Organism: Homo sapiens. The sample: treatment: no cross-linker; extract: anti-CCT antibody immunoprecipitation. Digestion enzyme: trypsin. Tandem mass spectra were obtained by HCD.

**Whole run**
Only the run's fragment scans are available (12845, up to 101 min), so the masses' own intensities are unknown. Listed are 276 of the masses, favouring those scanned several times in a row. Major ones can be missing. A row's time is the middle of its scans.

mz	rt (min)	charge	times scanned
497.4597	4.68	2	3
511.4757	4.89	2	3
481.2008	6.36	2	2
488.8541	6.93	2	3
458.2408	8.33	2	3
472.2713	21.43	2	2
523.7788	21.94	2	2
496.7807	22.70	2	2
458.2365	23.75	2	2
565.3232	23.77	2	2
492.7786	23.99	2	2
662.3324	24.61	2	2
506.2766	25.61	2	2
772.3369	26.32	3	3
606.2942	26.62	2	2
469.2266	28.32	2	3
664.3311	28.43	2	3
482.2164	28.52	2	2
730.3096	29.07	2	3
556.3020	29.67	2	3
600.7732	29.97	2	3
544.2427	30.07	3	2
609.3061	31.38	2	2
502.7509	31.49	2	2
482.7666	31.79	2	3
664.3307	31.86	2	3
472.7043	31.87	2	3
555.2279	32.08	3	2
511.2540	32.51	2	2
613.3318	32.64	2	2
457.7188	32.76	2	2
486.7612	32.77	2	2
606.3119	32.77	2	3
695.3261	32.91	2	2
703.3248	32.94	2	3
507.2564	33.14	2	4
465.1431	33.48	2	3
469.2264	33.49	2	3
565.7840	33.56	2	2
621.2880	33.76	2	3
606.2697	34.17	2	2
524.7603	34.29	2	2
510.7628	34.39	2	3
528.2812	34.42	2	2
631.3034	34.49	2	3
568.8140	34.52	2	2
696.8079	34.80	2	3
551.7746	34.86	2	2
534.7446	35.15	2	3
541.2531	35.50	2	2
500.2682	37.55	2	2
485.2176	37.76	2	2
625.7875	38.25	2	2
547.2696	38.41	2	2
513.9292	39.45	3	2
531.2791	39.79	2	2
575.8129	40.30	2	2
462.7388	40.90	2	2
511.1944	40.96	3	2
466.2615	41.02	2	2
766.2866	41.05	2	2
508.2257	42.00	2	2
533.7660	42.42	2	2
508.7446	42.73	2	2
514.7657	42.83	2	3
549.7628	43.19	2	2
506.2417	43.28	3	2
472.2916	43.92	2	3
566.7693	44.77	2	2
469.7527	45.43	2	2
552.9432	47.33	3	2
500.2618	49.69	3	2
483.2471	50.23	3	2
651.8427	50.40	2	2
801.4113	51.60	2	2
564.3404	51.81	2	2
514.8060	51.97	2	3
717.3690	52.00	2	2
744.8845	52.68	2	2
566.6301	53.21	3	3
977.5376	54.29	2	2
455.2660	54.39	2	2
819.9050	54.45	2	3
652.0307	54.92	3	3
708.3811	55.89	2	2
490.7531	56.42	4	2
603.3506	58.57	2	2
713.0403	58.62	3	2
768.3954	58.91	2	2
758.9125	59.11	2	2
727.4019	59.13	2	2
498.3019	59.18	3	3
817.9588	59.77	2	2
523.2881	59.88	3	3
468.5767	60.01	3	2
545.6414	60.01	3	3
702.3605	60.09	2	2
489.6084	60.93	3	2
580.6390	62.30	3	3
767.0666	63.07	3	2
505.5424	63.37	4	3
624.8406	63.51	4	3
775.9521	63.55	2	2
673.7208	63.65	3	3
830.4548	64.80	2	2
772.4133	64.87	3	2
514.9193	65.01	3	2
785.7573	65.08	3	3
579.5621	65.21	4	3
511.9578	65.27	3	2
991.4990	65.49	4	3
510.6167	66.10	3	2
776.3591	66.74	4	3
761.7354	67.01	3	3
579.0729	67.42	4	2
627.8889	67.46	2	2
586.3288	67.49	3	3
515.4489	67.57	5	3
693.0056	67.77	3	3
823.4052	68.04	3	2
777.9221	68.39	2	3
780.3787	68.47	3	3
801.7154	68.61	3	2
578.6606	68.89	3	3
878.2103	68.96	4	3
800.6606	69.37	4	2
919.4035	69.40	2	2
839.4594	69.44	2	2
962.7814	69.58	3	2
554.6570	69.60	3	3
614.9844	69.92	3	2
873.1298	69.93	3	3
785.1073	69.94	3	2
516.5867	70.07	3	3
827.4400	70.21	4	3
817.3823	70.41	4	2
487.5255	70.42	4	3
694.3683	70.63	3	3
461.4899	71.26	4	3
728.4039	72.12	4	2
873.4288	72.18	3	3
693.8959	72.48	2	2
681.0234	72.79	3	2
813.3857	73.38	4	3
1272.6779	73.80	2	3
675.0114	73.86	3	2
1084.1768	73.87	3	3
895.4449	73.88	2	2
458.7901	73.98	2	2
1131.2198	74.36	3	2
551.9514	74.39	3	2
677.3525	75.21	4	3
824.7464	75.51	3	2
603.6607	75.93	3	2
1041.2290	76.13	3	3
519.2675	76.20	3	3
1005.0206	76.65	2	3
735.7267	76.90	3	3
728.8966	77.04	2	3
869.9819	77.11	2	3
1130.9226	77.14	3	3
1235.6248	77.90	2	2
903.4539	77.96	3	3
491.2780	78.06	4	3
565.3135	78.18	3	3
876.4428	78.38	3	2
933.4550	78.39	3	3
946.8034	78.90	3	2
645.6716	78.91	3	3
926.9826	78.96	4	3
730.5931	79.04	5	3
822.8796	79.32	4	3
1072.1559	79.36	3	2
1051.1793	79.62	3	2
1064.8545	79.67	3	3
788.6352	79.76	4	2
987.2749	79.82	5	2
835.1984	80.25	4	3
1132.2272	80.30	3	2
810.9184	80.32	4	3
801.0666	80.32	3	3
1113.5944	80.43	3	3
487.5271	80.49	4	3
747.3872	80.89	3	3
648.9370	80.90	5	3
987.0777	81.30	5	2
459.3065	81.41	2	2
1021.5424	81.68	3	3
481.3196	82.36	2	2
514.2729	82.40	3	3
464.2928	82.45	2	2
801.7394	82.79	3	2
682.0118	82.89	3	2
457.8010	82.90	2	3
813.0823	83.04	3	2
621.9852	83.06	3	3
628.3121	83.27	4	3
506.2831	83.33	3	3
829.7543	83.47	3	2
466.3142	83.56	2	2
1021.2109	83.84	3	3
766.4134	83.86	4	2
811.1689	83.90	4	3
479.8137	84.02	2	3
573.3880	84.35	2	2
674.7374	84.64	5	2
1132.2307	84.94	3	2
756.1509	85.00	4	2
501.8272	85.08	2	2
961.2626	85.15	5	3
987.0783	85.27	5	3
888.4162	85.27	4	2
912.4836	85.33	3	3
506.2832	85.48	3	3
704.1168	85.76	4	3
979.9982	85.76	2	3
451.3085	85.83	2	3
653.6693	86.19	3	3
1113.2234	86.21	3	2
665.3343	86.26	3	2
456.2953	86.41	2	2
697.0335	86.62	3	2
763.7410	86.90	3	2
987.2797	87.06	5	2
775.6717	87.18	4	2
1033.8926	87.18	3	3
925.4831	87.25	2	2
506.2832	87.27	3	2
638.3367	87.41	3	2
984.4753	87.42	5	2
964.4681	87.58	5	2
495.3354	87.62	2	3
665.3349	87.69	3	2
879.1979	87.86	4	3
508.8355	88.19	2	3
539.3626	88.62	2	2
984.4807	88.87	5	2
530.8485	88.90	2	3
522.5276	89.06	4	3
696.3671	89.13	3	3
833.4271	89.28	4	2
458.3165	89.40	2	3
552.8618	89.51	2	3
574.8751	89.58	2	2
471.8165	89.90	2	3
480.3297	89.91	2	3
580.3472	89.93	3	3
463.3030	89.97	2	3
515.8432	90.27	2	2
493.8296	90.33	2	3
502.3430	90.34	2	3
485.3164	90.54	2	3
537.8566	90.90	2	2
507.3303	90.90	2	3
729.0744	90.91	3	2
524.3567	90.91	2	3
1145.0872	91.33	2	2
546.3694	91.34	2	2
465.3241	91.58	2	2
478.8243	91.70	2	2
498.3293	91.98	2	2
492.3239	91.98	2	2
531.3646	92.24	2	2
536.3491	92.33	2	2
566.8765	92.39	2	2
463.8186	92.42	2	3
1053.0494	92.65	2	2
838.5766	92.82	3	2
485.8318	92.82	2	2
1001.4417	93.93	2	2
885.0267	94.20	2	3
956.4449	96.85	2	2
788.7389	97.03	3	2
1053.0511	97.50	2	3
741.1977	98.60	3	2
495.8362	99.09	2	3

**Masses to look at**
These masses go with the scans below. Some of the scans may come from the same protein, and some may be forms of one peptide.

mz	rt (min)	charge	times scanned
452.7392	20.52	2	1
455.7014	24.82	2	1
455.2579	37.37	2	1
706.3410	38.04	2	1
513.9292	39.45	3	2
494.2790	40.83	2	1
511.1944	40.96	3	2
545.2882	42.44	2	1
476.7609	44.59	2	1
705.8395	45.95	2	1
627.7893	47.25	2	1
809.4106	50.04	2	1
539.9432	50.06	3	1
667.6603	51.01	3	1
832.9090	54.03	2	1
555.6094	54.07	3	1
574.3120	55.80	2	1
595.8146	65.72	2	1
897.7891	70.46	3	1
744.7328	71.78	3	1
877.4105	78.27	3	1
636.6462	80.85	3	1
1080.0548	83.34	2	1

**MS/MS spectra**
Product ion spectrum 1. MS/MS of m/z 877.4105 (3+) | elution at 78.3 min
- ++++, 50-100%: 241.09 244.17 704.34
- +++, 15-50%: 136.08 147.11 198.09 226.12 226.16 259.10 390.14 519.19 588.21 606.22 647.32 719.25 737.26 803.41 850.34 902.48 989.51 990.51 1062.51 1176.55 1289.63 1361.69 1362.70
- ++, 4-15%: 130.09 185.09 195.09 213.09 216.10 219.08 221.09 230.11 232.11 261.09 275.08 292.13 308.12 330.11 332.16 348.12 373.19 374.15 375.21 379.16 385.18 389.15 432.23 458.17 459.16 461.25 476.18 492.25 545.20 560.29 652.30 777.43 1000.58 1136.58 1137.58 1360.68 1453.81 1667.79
Matches:
- (carb)-SQMESMLISGYALNC(cam)VVGSQGMPK (90%)
From: T-complex protein 1 subunit alpha (TCP1, P17987)
Matched peaks:
* 244.17 = y2
* 241.09 = b2-H2O
* 704.34 = y7
* 803.41 = y8
* 588.21 = b5-H2O
* 390.14 = b3
* 1176.55 = y11
* 259.10 = b2
* 136.08 = immonium Y
* 198.09 = internal SQ-H2O
* 719.25 = b6-H2O
* 606.22 = b5
* 1362.70 = y13+2i
* 902.48 = y9
* 519.19 = b4
* 1062.51 = y10
* 226.16 = y2-H2O
* 850.34 = b7
* 1361.69 = y13+i
* 737.26 = b6
* 147.11 = y1
* 1289.63 = y12
* 647.32 = y6
* 432.23 = y4
* 261.09 = internal ME
* 216.10 = internal SQ
* 308.12 = internal SGY
* 330.11 = internal MES-H2O
* 348.12 = internal MES
* 379.16 = internal SGYA
* 1667.79 = y16
* 1360.68 = y13
* 275.08 = internal NC(cam)
* 476.18 = internal QMES
* 332.16 = internal SML
* 389.15 = internal QME
* 219.08 = internal SM
* 292.13 = internal GYA
* 221.09 = internal GY
* 560.29 = y5
* 130.09 = y1-NH3
* 374.15 = internal NC(cam)V
* 375.21 = y3

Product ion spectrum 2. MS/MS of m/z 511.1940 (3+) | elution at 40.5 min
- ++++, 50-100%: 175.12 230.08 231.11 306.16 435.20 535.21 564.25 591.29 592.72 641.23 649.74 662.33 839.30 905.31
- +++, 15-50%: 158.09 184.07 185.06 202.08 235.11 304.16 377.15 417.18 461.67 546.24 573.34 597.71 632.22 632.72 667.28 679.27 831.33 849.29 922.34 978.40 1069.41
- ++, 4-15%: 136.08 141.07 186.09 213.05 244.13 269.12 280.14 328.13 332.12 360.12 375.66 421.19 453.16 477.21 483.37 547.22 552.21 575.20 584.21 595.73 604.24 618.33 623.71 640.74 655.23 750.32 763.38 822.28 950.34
Matches:
- (cam)-GANDFMC(cam)DEMER (70%)
From: T-complex protein 1 subunit alpha (TCP1, P17987), if the peptide is right
Matched peaks:
* 175.12 = y1
* 564.25 = y4
* 435.20 = y3
* 839.30 = y6
* 679.27 = y5
* 304.16 = y2
* 158.09 = a2
* 377.15 = internal NDF
* 546.24 = y4-H2O
* 822.28 = y6-NH3
* 547.22 = y4-NH3
* 186.09 = b2

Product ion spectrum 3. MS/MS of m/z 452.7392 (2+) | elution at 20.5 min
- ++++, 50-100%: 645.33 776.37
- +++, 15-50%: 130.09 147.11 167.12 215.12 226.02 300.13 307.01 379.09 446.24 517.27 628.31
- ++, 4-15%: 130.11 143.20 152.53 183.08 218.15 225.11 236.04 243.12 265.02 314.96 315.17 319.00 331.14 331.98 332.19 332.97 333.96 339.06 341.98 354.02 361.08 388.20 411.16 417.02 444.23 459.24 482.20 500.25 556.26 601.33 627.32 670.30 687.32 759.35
Matches:
- KMQANNAK (99%)
From: Large ribosomal subunit protein eL29 (RPL29, P47914)
Matched peaks:
* 776.37 = y7
* 645.33 = y6
* 130.09 = y1-NH3
* 517.27 = y5
* 147.11 = y1
* 628.31 = y6-NH3
* 446.24 = y4
* 300.13 = internal ANN
* 670.30 = b6-NH3
* 243.12 = b2-NH3
* 218.15 = y2
* 759.35 = y7-NH3
* 444.23 = precursor-NH3²⁺
* 500.25 = y5-NH3
* 331.14 = internal MQA
* 687.32 = b6
* 315.17 = y3-NH3
* 556.26 = b5-NH3
* 388.20 = b3
* 332.19 = y3
* 459.24 = b4

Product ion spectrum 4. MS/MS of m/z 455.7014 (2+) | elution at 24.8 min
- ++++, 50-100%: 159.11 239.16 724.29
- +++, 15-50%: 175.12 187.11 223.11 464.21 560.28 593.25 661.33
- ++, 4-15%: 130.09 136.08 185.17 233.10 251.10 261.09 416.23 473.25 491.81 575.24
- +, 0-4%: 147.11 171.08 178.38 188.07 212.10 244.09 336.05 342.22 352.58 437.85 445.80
Matches:
- SVMESSDR (99%)
From: Nucleoporin NUP35 (NUP35, Q8NFH5)
Matched peaks:
* 159.11 = a2
* 724.29 = y6
* 464.21 = y4
* 593.25 = y5
* 175.12 = y1
* 187.11 = b2
* 233.10 = internal ME-CO
* 261.09 = internal ME
* 575.24 = y5-H2O

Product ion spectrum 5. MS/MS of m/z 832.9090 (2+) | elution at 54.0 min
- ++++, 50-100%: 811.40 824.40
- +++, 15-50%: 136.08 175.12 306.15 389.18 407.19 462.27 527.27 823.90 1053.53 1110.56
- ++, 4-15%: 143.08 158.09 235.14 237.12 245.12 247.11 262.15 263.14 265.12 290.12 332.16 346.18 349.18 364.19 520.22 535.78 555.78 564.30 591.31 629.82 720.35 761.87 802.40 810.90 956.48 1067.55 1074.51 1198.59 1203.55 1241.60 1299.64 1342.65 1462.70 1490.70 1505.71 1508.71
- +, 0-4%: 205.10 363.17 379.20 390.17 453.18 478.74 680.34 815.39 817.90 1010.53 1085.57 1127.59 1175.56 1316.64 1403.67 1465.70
Matches:
- (carb)-VYTMGPPREELSSR (90%)
Matched peaks:
* 824.40 = precursor-NH3²⁺
* 136.08 = immonium Y
* 1110.56 = y10-NH3
* 175.12 = y1
* 306.15 = b2
* 462.27 = y4
* 1053.53 = y9-NH3
* 389.18 = b3-H2O
* 407.19 = b3
* 527.27 = y9-NH3²⁺
* 823.90 = precursor-H2O²⁺
* 1241.60 = y11-NH3
* 143.08 = b1
* 1342.65 = y12-NH3
* 591.31 = y5
* 1203.55 = b10
* 956.48 = y8-NH3
* 535.78 = y9²⁺
* 1462.70 = a13
* 237.12 = internal YT-CO
* 564.30 = y10²⁺
* 761.87 = y13²⁺
* 158.09 = y1-NH3
* 555.78 = y10-NH3²⁺
* 520.22 = b4-H2O
* 1490.70 = b13
* 720.35 = y6
* 1505.71 = y13-NH3
* 265.12 = internal YT
* 262.15 = y2
* 349.18 = y3
* 245.12 = y2-NH3
* 332.16 = y3-NH3
* 629.82 = y11²⁺
* 247.11 = internal YT-H2O
* 290.12 = internal TMG
* 1074.51 = b9
* 680.34 = y12²⁺
* 1175.56 = a10
* 1127.59 = y10
* 379.20 = a3
* 453.18 = internal YTMG
* 1403.67 = b12
* 1316.64 = b11
* 478.74 = y8-NH3²⁺

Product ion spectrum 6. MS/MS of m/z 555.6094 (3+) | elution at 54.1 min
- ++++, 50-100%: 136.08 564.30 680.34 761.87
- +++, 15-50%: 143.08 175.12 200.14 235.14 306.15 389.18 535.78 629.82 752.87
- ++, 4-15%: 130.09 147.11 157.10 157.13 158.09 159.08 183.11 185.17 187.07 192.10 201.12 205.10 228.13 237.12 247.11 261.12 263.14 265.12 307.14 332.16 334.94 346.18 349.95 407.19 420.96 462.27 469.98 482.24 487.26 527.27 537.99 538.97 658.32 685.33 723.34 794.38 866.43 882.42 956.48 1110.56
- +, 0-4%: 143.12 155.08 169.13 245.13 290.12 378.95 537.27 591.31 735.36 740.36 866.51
Same neutral mass as scan 5, at another charge and at about the same time. The peaks in common include scan 5's y1, y4, y5, y9²⁺, y10²⁺, y11²⁺, y12²⁺ and y13²⁺.
Matches:
- (carb)-VYTMGPPREELSSR (80%)
Matched peaks:
* 136.08 = immonium Y
* 564.30 = y10²⁺
* 761.87 = y13²⁺
* 680.34 = y12²⁺
* 629.82 = y11²⁺
* 535.78 = y9²⁺
* 143.08 = b1
* 175.12 = y1
* 389.18 = b3-H2O
* 306.15 = b2
* 752.87 = y13-H2O²⁺
* 527.27 = y9-NH3²⁺
* 956.48 = y8-NH3
* 407.19 = b3
* 265.12 = internal YT
* 247.11 = internal YT-H2O
* 462.27 = y4
* 237.12 = internal YT-CO
* 1110.56 = y10-NH3
* 158.09 = y1-NH3
* 487.26 = y8²⁺
* 183.11 = internal LS-H2O
* 201.12 = internal LS
* 332.16 = y3-NH3
* 591.31 = y5
* 245.13 = y2-NH3
* 290.12 = internal TMG
* 155.08 = internal GP

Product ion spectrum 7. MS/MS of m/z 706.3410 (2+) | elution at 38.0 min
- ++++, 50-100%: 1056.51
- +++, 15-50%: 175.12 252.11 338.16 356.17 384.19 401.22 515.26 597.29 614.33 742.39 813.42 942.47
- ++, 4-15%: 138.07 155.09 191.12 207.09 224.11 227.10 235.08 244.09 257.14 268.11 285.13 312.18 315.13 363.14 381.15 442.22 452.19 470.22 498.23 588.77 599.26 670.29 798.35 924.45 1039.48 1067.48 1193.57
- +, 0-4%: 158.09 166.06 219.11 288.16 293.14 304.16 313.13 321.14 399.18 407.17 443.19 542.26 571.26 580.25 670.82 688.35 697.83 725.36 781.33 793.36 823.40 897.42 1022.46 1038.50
Matches:
- AFHNEAQVNPER (99%)
From: T-complex protein 1 subunit alpha (TCP1, P17987)
Matched peaks:
* 1056.51 = y9
* 813.42 = y7
* 356.17 = b3
* 942.47 = y8
* 338.16 = b3-H2O
* 175.12 = y1
* 252.11 = internal HN
* 597.29 = y10²⁺
* 401.22 = y3
* 515.26 = y4
* 614.33 = y5
* 384.19 = y3-NH3
* 742.39 = y6
* 191.12 = a2
* 285.13 = internal FH
* 1039.48 = y9-NH3
* 470.22 = b4
* 498.23 = y4-NH3
* 599.26 = b5
* 1193.57 = y10
* 588.77 = y10-NH3²⁺
* 381.15 = internal HNE
* 363.14 = internal HNE-H2O
* 224.11 = internal HN-CO
* 924.45 = y8-H2O
* 670.29 = b6
* 244.09 = internal NE
* 227.10 = internal PE
* 798.35 = b7
* 442.22 = a4
* 257.14 = internal FH-CO
* 315.13 = internal NEA
* 452.19 = internal HNEA
* 725.36 = y6-NH3
* 571.26 = a5
* 219.11 = b2
* 158.09 = y1-NH3
* 670.82 = y11²⁺
* 443.19 = internal NEAQ
* 697.83 = precursor-NH3²⁺
* 1038.50 = y9-H2O
* 304.16 = y2
* 399.18 = internal FHN
* 781.33 = b7-NH3
* 897.42 = b8

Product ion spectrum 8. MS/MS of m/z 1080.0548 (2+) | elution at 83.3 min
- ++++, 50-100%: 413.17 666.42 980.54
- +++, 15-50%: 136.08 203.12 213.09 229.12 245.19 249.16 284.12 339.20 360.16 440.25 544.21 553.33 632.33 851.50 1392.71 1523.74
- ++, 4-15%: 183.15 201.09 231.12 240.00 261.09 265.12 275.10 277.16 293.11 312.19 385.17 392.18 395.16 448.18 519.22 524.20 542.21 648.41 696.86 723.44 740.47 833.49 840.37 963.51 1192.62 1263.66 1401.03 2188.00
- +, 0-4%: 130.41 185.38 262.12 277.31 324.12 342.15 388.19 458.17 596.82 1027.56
Matches:
- TPIQILGQEPDAEMVEYLI (98%)
From: Angiomotin (AMOT, Q4VCS5)
Matched peaks:
* 980.54 = b9
* 413.17 = internal EPDA
* 666.42 = b6
* 1392.71 = b13
* 229.12 = internal VE
* 553.33 = b5
* 136.08 = immonium Y
* 213.09 = internal PD
* 851.50 = b8
* 284.12 = internal PDA
* 1523.74 = b14
* 249.16 = internal YL-CO
* 360.16 = internal EMV
* 339.20 = internal PIQ
* 203.12 = internal MV-CO
* 440.25 = b4
* 544.21 = internal PDAEM
* 245.19 = y2
* 293.11 = internal EY
* 277.16 = internal YL
* 1192.62 = b11
* 265.12 = internal EY-CO
* 231.12 = internal MV
* 201.09 = internal AE
* 963.51 = b9-NH3
* 723.44 = b7
* 833.49 = b8-H2O
* 1263.66 = b12
* 312.19 = b3
* 275.10 = internal EY-H2O
* 392.18 = internal VEY
* 261.09 = internal EM
* 648.41 = b6-H2O
* 342.15 = internal EMV-H2O

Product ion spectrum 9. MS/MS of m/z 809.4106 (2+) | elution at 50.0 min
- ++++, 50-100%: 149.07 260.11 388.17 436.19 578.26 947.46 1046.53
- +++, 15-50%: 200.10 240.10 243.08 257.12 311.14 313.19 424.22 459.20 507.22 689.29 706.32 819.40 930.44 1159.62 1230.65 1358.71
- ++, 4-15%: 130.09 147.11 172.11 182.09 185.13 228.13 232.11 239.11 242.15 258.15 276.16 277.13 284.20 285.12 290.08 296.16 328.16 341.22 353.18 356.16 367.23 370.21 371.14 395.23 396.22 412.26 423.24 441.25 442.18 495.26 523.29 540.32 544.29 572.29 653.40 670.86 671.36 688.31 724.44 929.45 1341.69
Matches:
- MQQALVQLQAAC(cam)EK (99%)
From: Angiomotin (AMOT, Q4VCS5)
Matched peaks:
* 260.11 = b2
* 1046.53 = y9
* 578.26 = y5
* 436.19 = y3
* 947.46 = y8
* 388.17 = b3
* 819.40 = y7
* 507.22 = y4
* 1159.62 = y10
* 459.20 = b4
* 1230.65 = y11
* 706.32 = y6
* 313.19 = internal QAL
* 243.08 = b2-NH3
* 930.44 = y8-NH3
* 200.10 = internal QA
* 1358.71 = y12
* 257.12 = internal QQ
* 689.29 = y6-NH3
* 572.29 = b5
* 1341.69 = y12-NH3
* 442.18 = b4-NH3
* 371.14 = b3-NH3
* 276.16 = y2
* 228.13 = internal VQ
* 328.16 = internal QQA
* 258.15 = y2-H2O
* 290.08 = internal C(cam)E
* 929.45 = y8-H2O
* 412.26 = internal QALV
* 688.31 = y6-H2O
* 441.25 = internal QQAL
* 341.22 = internal LVQ
* 671.36 = b6
* 242.15 = internal QL
* 370.21 = internal QLQ
* 172.11 = internal QA-CO
* 147.11 = y1
* 284.20 = internal ALV
* 670.86 = y12-H2O²⁺
* 185.13 = internal AL
* 130.09 = y1-NH3
* 544.29 = a5
* 232.11 = a2

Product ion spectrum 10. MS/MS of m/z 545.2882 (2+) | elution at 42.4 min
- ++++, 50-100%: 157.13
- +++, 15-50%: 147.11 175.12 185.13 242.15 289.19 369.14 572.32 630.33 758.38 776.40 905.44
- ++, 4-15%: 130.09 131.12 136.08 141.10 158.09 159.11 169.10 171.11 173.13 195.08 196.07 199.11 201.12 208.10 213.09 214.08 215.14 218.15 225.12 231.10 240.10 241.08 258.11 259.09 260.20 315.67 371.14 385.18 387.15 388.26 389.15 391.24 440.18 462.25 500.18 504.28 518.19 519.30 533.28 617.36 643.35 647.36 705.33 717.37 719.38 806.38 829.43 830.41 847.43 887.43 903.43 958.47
Matches:
- AIEEQMVAAK (99%)
From: RNA cytidine acetyltransferase (NAT10, Q9H0A0)
Matched peaks:
* 157.13 = a2
* 905.44 = y8
* 185.13 = b2
* 289.19 = y3
* 630.33 = y6-NH3
* 758.38 = y7-H2O
* 147.11 = y1
* 776.40 = y7
* 369.14 = internal EEQ-H2O
* 242.15 = internal VAA
* 388.26 = y4
* 241.08 = internal EE-H2O
* 218.15 = y2
* 130.09 = y1-NH3
* 387.15 = internal EEQ
* 647.36 = y6
* 519.30 = y5
* 258.11 = internal EQ
* 240.10 = internal EQ-H2O
* 518.19 = internal EEQM
* 231.10 = internal EE-CO
* 171.11 = internal VA
* 887.43 = y8-H2O
* 389.15 = internal EQM
* 315.67 = y6-NH3²⁺
* 259.09 = internal EE
* 371.14 = internal EQM-H2O
* 201.12 = y2-NH3

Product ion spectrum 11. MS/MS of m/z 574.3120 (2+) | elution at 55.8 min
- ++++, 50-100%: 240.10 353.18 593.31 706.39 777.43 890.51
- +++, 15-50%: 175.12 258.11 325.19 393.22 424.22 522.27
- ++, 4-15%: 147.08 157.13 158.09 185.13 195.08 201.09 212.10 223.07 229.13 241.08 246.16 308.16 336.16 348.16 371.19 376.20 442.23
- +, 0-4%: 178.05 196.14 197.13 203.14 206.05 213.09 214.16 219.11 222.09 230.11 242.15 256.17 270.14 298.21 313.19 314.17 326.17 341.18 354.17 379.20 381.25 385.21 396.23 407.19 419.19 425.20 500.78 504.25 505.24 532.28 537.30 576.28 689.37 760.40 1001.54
Matches:
- EQLAIAEFAR (99%)
From: T-complex protein 1 subunit alpha (TCP1, P17987)
Matched peaks:
* 593.31 = y5
* 777.43 = y7
* 706.39 = y6
* 353.18 = b3-H2O
* 240.10 = b2-H2O
* 890.51 = y8
* 258.11 = b2
* 424.22 = b4-H2O
* 393.22 = y3
* 522.27 = y4
* 175.12 = y1
* 241.08 = b2-NH3
* 185.13 = internal LA
* 371.19 = b3
* 157.13 = internal LA-CO
* 376.20 = y3-NH3
* 246.16 = y2
* 348.16 = internal AEF
* 229.13 = y2-NH3
* 201.09 = internal AE
* 158.09 = y1-NH3
* 442.23 = b4
* 314.17 = internal IAE
* 230.11 = a2
* 1001.54 = y9-NH3
* 576.28 = y5-NH3
* 385.21 = internal AIAE
* 354.17 = b3-NH3
* 505.24 = y4-NH3
* 419.19 = internal AEFA
* 256.17 = internal AIA
* 298.21 = internal LAI
* 500.78 = y9-H2O²⁺
* 425.20 = b4-NH3
* 504.25 = y4-H2O
* 537.30 = b5-H2O
* 219.11 = internal FA
* 689.37 = y6-NH3
* 313.19 = internal QLA
* 242.15 = internal QL
* 214.16 = internal QL-CO
* 760.40 = y7-NH3

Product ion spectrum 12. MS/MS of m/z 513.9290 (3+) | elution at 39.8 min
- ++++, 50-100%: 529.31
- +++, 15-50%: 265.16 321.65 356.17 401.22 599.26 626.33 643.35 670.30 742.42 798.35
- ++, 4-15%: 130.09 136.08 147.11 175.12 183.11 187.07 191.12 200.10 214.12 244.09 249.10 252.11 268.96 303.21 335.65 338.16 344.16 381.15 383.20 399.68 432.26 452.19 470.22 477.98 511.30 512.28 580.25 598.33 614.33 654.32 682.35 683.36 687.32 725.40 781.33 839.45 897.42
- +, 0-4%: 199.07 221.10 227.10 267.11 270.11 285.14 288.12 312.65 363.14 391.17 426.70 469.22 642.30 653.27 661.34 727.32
Compared with scan 7, the neutral mass is about 128.10 Da heavier. Recurring here: that scan's b3, b4, b5, b6, b7 and b8. Moved by the same mass: scan 7's y1 to 303.21 (y2 here), y2 to 432.26 (y3 here), y3 to 529.31 (y4 here), y4 to 643.35 (y5 here), y5 to 742.42 (y6 here).
Matches:
- AFHNEAQVNPERK (99%)
From: T-complex protein 1 subunit alpha (TCP1, P17987)
Matched peaks:
* 529.31 = y4
* 643.35 = y5
* 798.35 = b7
* 670.30 = b6
* 626.33 = y5-NH3
* 742.42 = y6
* 599.26 = b5
* 265.16 = y4²⁺
* 356.17 = b3
* 191.12 = a2
* 303.21 = y2
* 244.09 = internal NE
* 252.11 = internal HN
* 338.16 = b3-H2O
* 452.19 = internal HNEA
* 147.11 = y1
* 725.40 = y6-NH3
* 470.22 = b4
* 399.68 = b7²⁺
* 432.26 = y3
* 381.15 = internal HNE
* 335.65 = b6²⁺
* 512.28 = y4-NH3
* 383.20 = internal PER
* 897.42 = b8
* 214.12 = internal VN
* 781.33 = b7-NH3
* 130.09 = y1-NH3
* 511.30 = y4-H2O
* 200.10 = internal AQ
* 661.34 = y11²⁺
* 642.30 = a6
* 653.27 = b6-NH3
* 227.10 = internal PE
* 285.14 = internal FH
* 391.17 = b7-NH3²⁺
* 363.14 = internal HNE-H2O

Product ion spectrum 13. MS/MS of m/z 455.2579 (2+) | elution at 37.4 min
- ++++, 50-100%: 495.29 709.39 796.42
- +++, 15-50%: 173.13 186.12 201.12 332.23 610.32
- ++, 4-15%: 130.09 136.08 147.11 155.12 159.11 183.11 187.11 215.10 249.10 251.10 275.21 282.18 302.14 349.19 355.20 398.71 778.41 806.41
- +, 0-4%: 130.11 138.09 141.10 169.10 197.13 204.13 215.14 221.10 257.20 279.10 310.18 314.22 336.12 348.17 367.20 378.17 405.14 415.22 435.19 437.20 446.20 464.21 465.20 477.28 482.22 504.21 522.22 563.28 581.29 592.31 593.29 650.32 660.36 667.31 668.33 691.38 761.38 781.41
Matches:
- LSVDYGKK (99%)
From: Tubulin alpha-1B chain (TUBA1B, P68363) (or a close relative)
Matched peaks:
* 796.42 = y7
* 709.39 = y6
* 495.29 = y4
* 610.32 = y5
* 173.13 = a2
* 201.12 = b2
* 186.12 = internal GK
* 332.23 = y3
* 302.14 = internal SVD
* 159.11 = internal SV-CO
* 275.21 = y2
* 349.19 = internal YGK
* 147.11 = y1
* 136.08 = immonium Y
* 187.11 = internal SV
* 130.09 = y1-NH3
* 355.20 = y6²⁺
* 282.18 = b3-H2O
* 251.10 = internal DY-CO
* 215.10 = internal VD
* 778.41 = y7-H2O
* 398.71 = y7²⁺
* 183.11 = b2-H2O
* 257.20 = y2-H2O
* 464.21 = internal DYGK
* 592.31 = y5-H2O
* 169.10 = internal SV-H2O
* 435.19 = internal VDYG
* 477.28 = y4-H2O
* 279.10 = internal DY
* 336.12 = internal DYG
* 314.22 = y3-H2O
* 465.20 = internal SVDY
* 691.38 = y6-H2O
* 415.22 = b4
* 378.17 = internal VDY
* 593.29 = y5-NH3

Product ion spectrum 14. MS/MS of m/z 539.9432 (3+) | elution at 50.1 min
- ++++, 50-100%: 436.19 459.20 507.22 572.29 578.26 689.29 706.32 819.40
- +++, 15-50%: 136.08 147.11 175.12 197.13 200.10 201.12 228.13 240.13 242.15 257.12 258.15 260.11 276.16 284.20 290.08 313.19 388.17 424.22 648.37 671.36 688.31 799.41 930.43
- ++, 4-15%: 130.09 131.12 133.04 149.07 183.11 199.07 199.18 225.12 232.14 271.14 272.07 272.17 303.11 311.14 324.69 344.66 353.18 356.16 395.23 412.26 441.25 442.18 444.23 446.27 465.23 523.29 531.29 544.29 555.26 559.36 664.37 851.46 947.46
Same neutral mass as scan 9, at another charge and at about the same time. Recurring here: that scan's y1, y2, y3, y4, y5, y6, y7 and y8.
Matches:
- MQQALVQLQAAC(cam)EK (99%)
From: Angiomotin (AMOT, Q4VCS5)
Matched peaks:
* 578.26 = y5
* 572.29 = b5
* 689.29 = y6-NH3
* 819.40 = y7
* 507.22 = y4
* 706.32 = y6
* 459.20 = b4
* 436.19 = y3
* 260.11 = b2
* 388.17 = b3
* 313.19 = internal QAL
* 671.36 = b6
* 228.13 = internal VQ
* 258.15 = y2-H2O
* 242.15 = internal QL
* 276.16 = y2
* 147.11 = y1
* 688.31 = y6-H2O
* 930.43 = y8-NH3
* 200.10 = internal QA
* 257.12 = internal QQ
* 290.08 = internal C(cam)E
* 284.20 = internal ALV
* 799.41 = b7
* 544.29 = a5
* 344.66 = y6-H2O²⁺
* 555.26 = b5-NH3
* 133.04 = immonium C(cam)
* 947.46 = y8
* 130.09 = y1-NH3
* 412.26 = internal QALV
* 272.07 = internal C(cam)E-H2O
* 303.11 = internal AAC(cam)
* 441.25 = internal QQAL
* 465.23 = y8-H2O²⁺
* 442.18 = b4-NH3
* 271.14 = internal QAA

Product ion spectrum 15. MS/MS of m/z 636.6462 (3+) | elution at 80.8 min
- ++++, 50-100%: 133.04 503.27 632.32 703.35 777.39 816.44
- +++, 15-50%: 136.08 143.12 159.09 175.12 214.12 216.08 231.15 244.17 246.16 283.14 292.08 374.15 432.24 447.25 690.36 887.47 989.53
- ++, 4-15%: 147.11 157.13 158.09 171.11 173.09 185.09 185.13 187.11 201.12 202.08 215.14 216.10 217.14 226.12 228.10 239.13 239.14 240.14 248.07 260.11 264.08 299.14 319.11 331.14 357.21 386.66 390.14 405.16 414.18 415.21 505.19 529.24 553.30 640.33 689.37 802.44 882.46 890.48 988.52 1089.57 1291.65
Matches:
- (carb)-AVC(cam)MLSNTTAIAEAWAR (85%)
From: Tubulin alpha-1B chain (TUBA1B, P68363) (or a close relative)
Matched peaks:
* 703.35 = y6
* 133.04 = immonium C(cam)
* 503.27 = y4
* 632.32 = y5
* 816.44 = y7
* 887.47 = y8
* 432.24 = y3
* 374.15 = b3
* 175.12 = y1
* 159.09 = immonium W
* 214.12 = b2
* 292.08 = internal C(cam)M
* 246.16 = y2
* 260.11 = internal VC(cam)
* 405.16 = internal C(cam)ML
* 988.52 = y9
* 185.13 = internal AI
* 202.08 = internal SN
* 157.13 = internal AI-CO
* 264.08 = internal C(cam)M-CO
* 173.09 = internal TA
* 505.19 = b4
* 1089.57 = y10
* 216.10 = internal NT
* 158.09 = y1-NH3
* 415.21 = y3-NH3
* 201.12 = internal LS
* 357.21 = internal TAIA

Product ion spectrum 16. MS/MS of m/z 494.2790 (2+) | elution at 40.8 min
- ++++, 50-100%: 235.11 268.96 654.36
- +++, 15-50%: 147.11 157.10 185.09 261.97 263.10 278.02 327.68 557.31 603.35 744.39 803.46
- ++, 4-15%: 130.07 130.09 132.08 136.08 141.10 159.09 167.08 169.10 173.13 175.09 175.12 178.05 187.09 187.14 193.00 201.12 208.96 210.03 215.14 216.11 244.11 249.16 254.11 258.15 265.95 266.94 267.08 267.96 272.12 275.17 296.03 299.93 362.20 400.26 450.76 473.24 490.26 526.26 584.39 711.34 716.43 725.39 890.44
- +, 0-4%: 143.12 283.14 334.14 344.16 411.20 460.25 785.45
Matches:
- SPSLLQSGAK (99%)
From: Myb-binding protein 1A (MYBBP1A, Q9BQG0)
Matched peaks:
* 157.10 = a2
* 803.46 = y8
* 603.35 = y6
* 185.09 = b2
* 147.11 = y1
* 716.43 = y7
* 362.20 = y4
* 130.09 = y1-NH3
* 490.26 = y5
* 450.76 = y9²⁺
* 254.11 = b3-H2O
* 275.17 = y3
* 272.12 = b3
* 258.15 = y3-NH3
* 473.24 = y5-NH3
* 167.08 = b2-H2O
* 201.12 = y2-NH3
* 344.16 = internal QSGA
* 785.45 = y8-H2O

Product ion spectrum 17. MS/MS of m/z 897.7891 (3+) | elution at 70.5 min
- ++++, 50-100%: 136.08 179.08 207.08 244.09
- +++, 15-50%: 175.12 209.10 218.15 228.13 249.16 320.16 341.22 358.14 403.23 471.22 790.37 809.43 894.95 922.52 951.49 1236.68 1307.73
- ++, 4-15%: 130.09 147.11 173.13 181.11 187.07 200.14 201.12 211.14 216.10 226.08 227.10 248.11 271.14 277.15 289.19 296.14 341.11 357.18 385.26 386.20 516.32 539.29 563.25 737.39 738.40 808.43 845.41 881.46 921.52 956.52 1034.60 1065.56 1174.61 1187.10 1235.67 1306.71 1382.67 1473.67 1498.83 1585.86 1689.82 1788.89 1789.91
Matches:
- (carb)-YINENLIVNTDELGRDC(cam)LINAAK (90%)
From: T-complex protein 1 subunit alpha (TCP1, P17987)
Matched peaks:
* 179.08 = a1
* 136.08 = immonium Y
* 207.08 = b1
* 244.09 = internal NE
* 228.13 = internal IN
* 403.23 = y4
* 358.14 = internal NEN
* 471.22 = internal INEN
* 218.15 = y2
* 951.49 = y17²⁺
* 320.16 = b2
* 790.37 = b6
* 341.22 = internal NLI
* 894.95 = y16²⁺
* 563.25 = b4
* 226.08 = internal NE-H2O
* 216.10 = internal NT
* 357.18 = internal INE
* 200.14 = y2-H2O
* 147.11 = y1
* 845.41 = y15²⁺
* 1689.82 = y15
* 1789.91 = y16+i
* 289.19 = y3
* 1788.89 = y16
* 516.32 = y5
* 201.12 = y2-NH3
* 130.09 = y1-NH3
* 386.20 = y4-NH3

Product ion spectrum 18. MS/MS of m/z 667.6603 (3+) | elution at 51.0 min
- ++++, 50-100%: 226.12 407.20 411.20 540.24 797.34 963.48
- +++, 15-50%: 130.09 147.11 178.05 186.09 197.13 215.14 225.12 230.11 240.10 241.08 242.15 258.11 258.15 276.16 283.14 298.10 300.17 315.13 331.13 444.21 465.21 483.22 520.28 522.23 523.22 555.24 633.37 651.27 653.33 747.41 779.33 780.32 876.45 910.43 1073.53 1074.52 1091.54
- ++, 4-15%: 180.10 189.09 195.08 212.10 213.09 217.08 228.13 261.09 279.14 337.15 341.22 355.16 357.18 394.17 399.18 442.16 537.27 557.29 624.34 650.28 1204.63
Matches:
- QEPQGQEIQSENLIMEK (99%)
From: Angiomotin (AMOT, Q4VCS5)
Matched peaks:
* 407.20 = y3
* 963.48 = y8
* 540.24 = b5
* 797.34 = b7
* 226.12 = internal PQ
* 411.20 = internal PQGQ
* 1091.54 = y9
* 520.28 = y4
* 1074.52 = y9-NH3
* 747.41 = y6
* 258.11 = b2
* 276.16 = y2
* 258.15 = y2-H2O
* 779.33 = b7-H2O
* 241.08 = b2-NH3
* 780.32 = b7-NH3
* 523.22 = b5-NH3
* 147.11 = y1
* 186.09 = internal QG
* 444.21 = internal SENL
* 230.11 = a2
* 465.21 = b4-H2O
* 483.22 = b4
* 331.13 = internal SEN
* 130.09 = y1-NH3
* 240.10 = b2-H2O
* 242.15 = internal IQ
* 633.37 = y5
* 315.13 = internal GQE
* 283.14 = internal PQG
* 876.45 = y7
* 1073.53 = y9-H2O
* 522.23 = b5-H2O
* 651.27 = b6-NH3
* 653.33 = internal PQGQEI
* 910.43 = b8
* 355.16 = b3
* 337.15 = b3-H2O
* 341.22 = internal NLI
* 228.13 = internal NL
* 537.27 = y9-H2O²⁺
* 189.09 = internal SE-CO
* 1204.63 = y10
* 261.09 = internal ME
* 217.08 = internal SE
* 357.18 = internal ENL

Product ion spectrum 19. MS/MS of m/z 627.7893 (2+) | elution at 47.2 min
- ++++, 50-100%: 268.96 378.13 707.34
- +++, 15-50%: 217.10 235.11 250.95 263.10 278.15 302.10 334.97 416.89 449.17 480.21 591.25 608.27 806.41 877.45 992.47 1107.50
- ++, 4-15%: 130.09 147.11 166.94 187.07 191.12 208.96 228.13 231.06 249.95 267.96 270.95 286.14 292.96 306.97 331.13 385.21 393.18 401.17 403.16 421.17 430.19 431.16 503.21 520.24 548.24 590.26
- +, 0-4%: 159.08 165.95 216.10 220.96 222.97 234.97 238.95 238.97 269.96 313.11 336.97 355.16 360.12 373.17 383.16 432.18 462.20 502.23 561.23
Matches:
- FDDAVVQSDMK (99%)
From: Heat shock cognate 71 kDa protein (HSPA8, P11142)
Matched peaks:
* 707.34 = y6
* 378.13 = b3
* 263.10 = b2
* 235.11 = a2
* 806.41 = y7
* 480.21 = y4
* 278.15 = y2
* 992.47 = y9
* 608.27 = y5
* 302.10 = internal DDA
* 449.17 = b4
* 1107.50 = y10
* 877.45 = y8
* 591.25 = y5-NH3
* 286.14 = internal DAV
* 228.13 = internal VQ
* 401.17 = internal DDAV
* 147.11 = y1
* 187.07 = internal DA
* 421.17 = a4
* 393.18 = y3
* 590.26 = y5-H2O
* 430.19 = internal VQSD
* 331.13 = internal QSD
* 130.09 = y1-NH3
* 520.24 = a5
* 231.06 = internal DD
* 548.24 = b5
* 385.21 = internal DAVV
* 431.16 = b4-H2O
* 313.11 = internal QSD-H2O
* 462.20 = y4-H2O
* 159.08 = internal DA-CO
* 216.10 = internal QS
* 360.12 = b3-H2O

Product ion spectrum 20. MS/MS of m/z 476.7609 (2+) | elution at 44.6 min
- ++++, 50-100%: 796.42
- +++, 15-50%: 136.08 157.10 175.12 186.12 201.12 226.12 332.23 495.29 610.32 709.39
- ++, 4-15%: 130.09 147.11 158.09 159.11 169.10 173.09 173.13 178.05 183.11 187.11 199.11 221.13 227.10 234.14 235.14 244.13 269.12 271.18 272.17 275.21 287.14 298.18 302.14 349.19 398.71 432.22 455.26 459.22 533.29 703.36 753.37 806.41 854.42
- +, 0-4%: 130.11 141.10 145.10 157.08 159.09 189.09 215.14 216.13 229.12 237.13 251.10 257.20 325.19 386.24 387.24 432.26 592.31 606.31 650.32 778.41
Compared with scan 13, this peptide measures about 43.01 Da heavier. Shared peaks include that scan's y1, y2, y3, y4, y5, y6, y7 and y7²⁺. Shifted by that mass: that scan's b2 to 244.13.
Matches:
- (carb)-LSVDYGKK (85%)
From: Tubulin alpha-1B chain (TUBA1B, P68363) (or a close relative)
Matched peaks:
* 796.42 = y7
* 610.32 = y5
* 495.29 = y4
* 709.39 = y6
* 157.10 = b1
* 136.08 = immonium Y
* 186.12 = internal GK
* 226.12 = b2-H2O
* 332.23 = y3
* 302.14 = internal SVD
* 147.11 = y1
* 159.11 = internal SV-CO
* 275.21 = y2
* 244.13 = b2
* 130.09 = y1-NH3
* 187.11 = internal SV
* 349.19 = internal YGK
* 806.41 = b7
* 398.71 = y7²⁺
* 169.10 = internal SV-H2O
* 216.13 = a2
* 325.19 = b3-H2O
* 778.41 = y7-H2O
* 257.20 = y2-H2O
* 592.31 = y5-H2O

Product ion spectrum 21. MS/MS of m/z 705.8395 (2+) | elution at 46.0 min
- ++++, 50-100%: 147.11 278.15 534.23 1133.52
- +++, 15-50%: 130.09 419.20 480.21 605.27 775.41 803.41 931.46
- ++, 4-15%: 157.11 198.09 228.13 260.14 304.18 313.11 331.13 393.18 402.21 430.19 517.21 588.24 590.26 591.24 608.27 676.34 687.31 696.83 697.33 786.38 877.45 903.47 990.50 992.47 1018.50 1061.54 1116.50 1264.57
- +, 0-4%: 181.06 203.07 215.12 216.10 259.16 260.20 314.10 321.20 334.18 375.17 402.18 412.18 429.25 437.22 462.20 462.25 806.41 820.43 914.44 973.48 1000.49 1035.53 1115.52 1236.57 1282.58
Relative to scan 19, this peptide measures about 156.10 Da heavier. Shared peaks include scan 19's y1, y2, y3, y4, y5, y7, y8 and y9. Shifted by that mass: scan 19's b2 to 419.20 (b3 here), b3 to 534.23 (b4 here), b4 to 605.27 (b5 here).
Matches:
- RFDDAVVQSDMK (99%)
From: Heat shock cognate 71 kDa protein (HSPA8, P11142)
Matched peaks:
* 1133.52 = b10
* 278.15 = y2
* 534.23 = b4
* 147.11 = y1
* 803.41 = b7
* 130.09 = y1-NH3
* 419.20 = b3
* 480.21 = y4
* 931.46 = b8
* 605.27 = b5
* 775.41 = a7
* 1116.50 = b10-NH3
* 393.18 = y3
* 697.33 = precursor-NH3²⁺
* 228.13 = internal VQ
* 1264.57 = b11
* 877.45 = y8
* 260.14 = y2-H2O
* 608.27 = y5
* 331.13 = internal QSD
* 903.47 = a8
* 517.21 = b4-NH3
* 687.31 = b6-NH3
* 313.11 = internal QSD-H2O
* 990.50 = a9
* 1018.50 = b9
* 591.24 = y5-NH3
* 992.47 = y9
* 590.26 = y5-H2O
* 402.21 = b7²⁺
* 696.83 = precursor-H2O²⁺
* 430.19 = internal VQSD
* 786.38 = b7-NH3
* 588.24 = b5-NH3
* 304.18 = b2
* 198.09 = internal QS-H2O
* 216.10 = internal QS
* 462.20 = y4-H2O
* 1236.57 = y11-H2O
* 1115.52 = b10-H2O
* 914.44 = b8-NH3
* 402.18 = b3-NH3
* 1000.49 = b9-H2O
* 203.07 = internal SD
* 375.17 = y3-H2O
* 806.41 = y7

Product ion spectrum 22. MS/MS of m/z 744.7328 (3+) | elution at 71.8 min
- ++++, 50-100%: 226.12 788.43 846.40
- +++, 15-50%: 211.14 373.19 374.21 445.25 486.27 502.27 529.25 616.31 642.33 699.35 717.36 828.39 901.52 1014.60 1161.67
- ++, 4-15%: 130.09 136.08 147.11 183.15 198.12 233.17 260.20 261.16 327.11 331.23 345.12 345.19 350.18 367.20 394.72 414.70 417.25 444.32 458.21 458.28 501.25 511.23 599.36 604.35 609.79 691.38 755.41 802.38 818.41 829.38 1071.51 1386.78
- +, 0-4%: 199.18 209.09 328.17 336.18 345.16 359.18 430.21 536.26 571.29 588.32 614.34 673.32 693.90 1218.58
Matches:
- (cam)-ELLAVAC(cam)EQFLGKNVQDIK (35%)
From: Flotillin-2 (FLOT2, Q14254), if the peptide is right
Matched peaks:
* 901.52 = y8
* 1161.67 = y10
* 1014.60 = y9
* 1071.51 = b9
* 147.11 = y1
* 130.09 = y1-NH3
* 260.20 = y2
* 1218.58 = b10

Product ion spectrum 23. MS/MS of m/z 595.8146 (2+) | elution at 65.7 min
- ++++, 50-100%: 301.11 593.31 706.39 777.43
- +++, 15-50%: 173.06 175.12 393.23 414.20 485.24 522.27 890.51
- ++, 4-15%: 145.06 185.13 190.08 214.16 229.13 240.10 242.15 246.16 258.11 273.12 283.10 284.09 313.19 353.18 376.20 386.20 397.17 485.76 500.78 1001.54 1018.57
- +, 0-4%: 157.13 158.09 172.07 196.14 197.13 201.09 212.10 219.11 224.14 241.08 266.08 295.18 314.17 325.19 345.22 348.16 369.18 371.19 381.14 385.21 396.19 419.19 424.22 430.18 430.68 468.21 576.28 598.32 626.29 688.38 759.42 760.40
Compared with scan 11, this peptide measures about 43.01 Da heavier. Recurring here: that scan's y1, y2, y3, y4, y5, y6, y7 and y8. Shifted by that mass: that scan's b2 to 301.11, b3 to 414.20, b4 to 485.24.
Matches:
- (carb)-EQLAIAEFAR (90%)
From: T-complex protein 1 subunit alpha (TCP1, P17987)
Matched peaks:
* 777.43 = y7
* 301.11 = b2
* 706.39 = y6
* 593.31 = y5
* 414.20 = b3
* 890.51 = y8
* 173.06 = b1
* 485.24 = b4
* 522.27 = y4
* 393.23 = y3
* 175.12 = y1
* 145.06 = a1
* 500.78 = y9-H2O²⁺
* 284.09 = b2-NH3
* 1018.57 = y9
* 376.20 = y3-NH3
* 246.16 = y2
* 214.16 = internal QL-CO
* 386.20 = a3
* 283.10 = b2-H2O
* 273.12 = a2
* 397.17 = b3-NH3
* 242.15 = internal QL
* 313.19 = internal QLA
* 185.13 = internal LA
* 229.13 = y2-NH3
* 1001.54 = y9-NH3
* 158.09 = y1-NH3
* 157.13 = internal LA-CO
* 348.16 = internal AEF
* 759.42 = y7-H2O
* 314.17 = internal IAE
* 201.09 = internal AE
* 385.21 = internal AIAE
* 598.32 = b5
* 468.21 = b4-NH3
* 396.19 = b3-H2O
* 576.28 = y5-NH3
* 419.19 = internal AEFA
* 219.11 = internal FA
* 688.38 = y6-H2O
* 760.40 = y7-NH3

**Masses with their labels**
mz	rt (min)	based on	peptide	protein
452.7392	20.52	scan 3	KMQANNAK	RPL29
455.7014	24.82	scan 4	SVMESSDR	NUP35
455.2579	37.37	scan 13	LSVDYGKK	TUBA1B (or a close relative)
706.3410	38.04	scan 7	AFHNEAQVNPER	TCP1
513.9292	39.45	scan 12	AFHNEAQVNPERK	TCP1
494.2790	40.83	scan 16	SPSLLQSGAK	MYBBP1A
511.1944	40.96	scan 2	(cam)-GANDFMC(cam)DEMER (uncertain)	TCP1, if the peptide is right
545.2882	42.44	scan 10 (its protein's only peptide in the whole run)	AIEEQMVAAK	NAT10 (rests on one peptide)
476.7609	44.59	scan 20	(carb)-LSVDYGKK	TUBA1B (or a close relative)
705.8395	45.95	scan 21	RFDDAVVQSDMK	HSPA8
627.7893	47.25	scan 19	FDDAVVQSDMK	HSPA8
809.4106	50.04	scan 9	MQQALVQLQAAC(cam)EK	AMOT
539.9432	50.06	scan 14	MQQALVQLQAAC(cam)EK	AMOT
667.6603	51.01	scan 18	QEPQGQEIQSENLIMEK	AMOT
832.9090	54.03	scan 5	(carb)-VYTMGPPREELSSR	-
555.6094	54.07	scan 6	(carb)-VYTMGPPREELSSR (uncertain)	-
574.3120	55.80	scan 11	EQLAIAEFAR	TCP1
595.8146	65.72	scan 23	(carb)-EQLAIAEFAR	TCP1
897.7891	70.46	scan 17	(carb)-YINENLIVNTDELGRDC(cam)LINAAK	TCP1
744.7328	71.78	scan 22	(cam)-ELLAVAC(cam)EQFLGKNVQDIK (only a guess)	FLOT2, if the peptide is right
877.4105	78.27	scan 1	(carb)-SQMESMLISGYALNC(cam)VVGSQGMPK	TCP1
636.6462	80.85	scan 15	(carb)-AVC(cam)MLSNTTAIAEAWAR	TUBA1B (or a close relative)
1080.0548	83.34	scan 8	TPIQILGQEPDAEMVEYLI	AMOT

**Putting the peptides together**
- Scans 1, 7, 11, 12, 17 and 23: 5 peptides of T-complex protein 1 subunit alpha (TCP1, P17987). These scans cover residues 131-153, 204-227, 434-443 and 469-481 of its 556 residues. Scan 2 may belong here too.
- Scans 8, 9, 14 and 18: 3 peptides of Angiomotin (AMOT, Q4VCS5). These scans cover residues 78-94, 606-619 and 1066-1084 of its 1084 residues.
- Scans 13, 15 and 20: 2 peptides of Tubulin alpha-1B chain (TUBA1B, P68363). These scans cover residues 157-164 and 374-390 of its 451 residues. Each could also come from a close relative.
- Scans 19 and 21: 2 peptides of Heat shock cognate 71 kDa protein (HSPA8, P11142). These scans cover residues 77-88 of its 646 residues.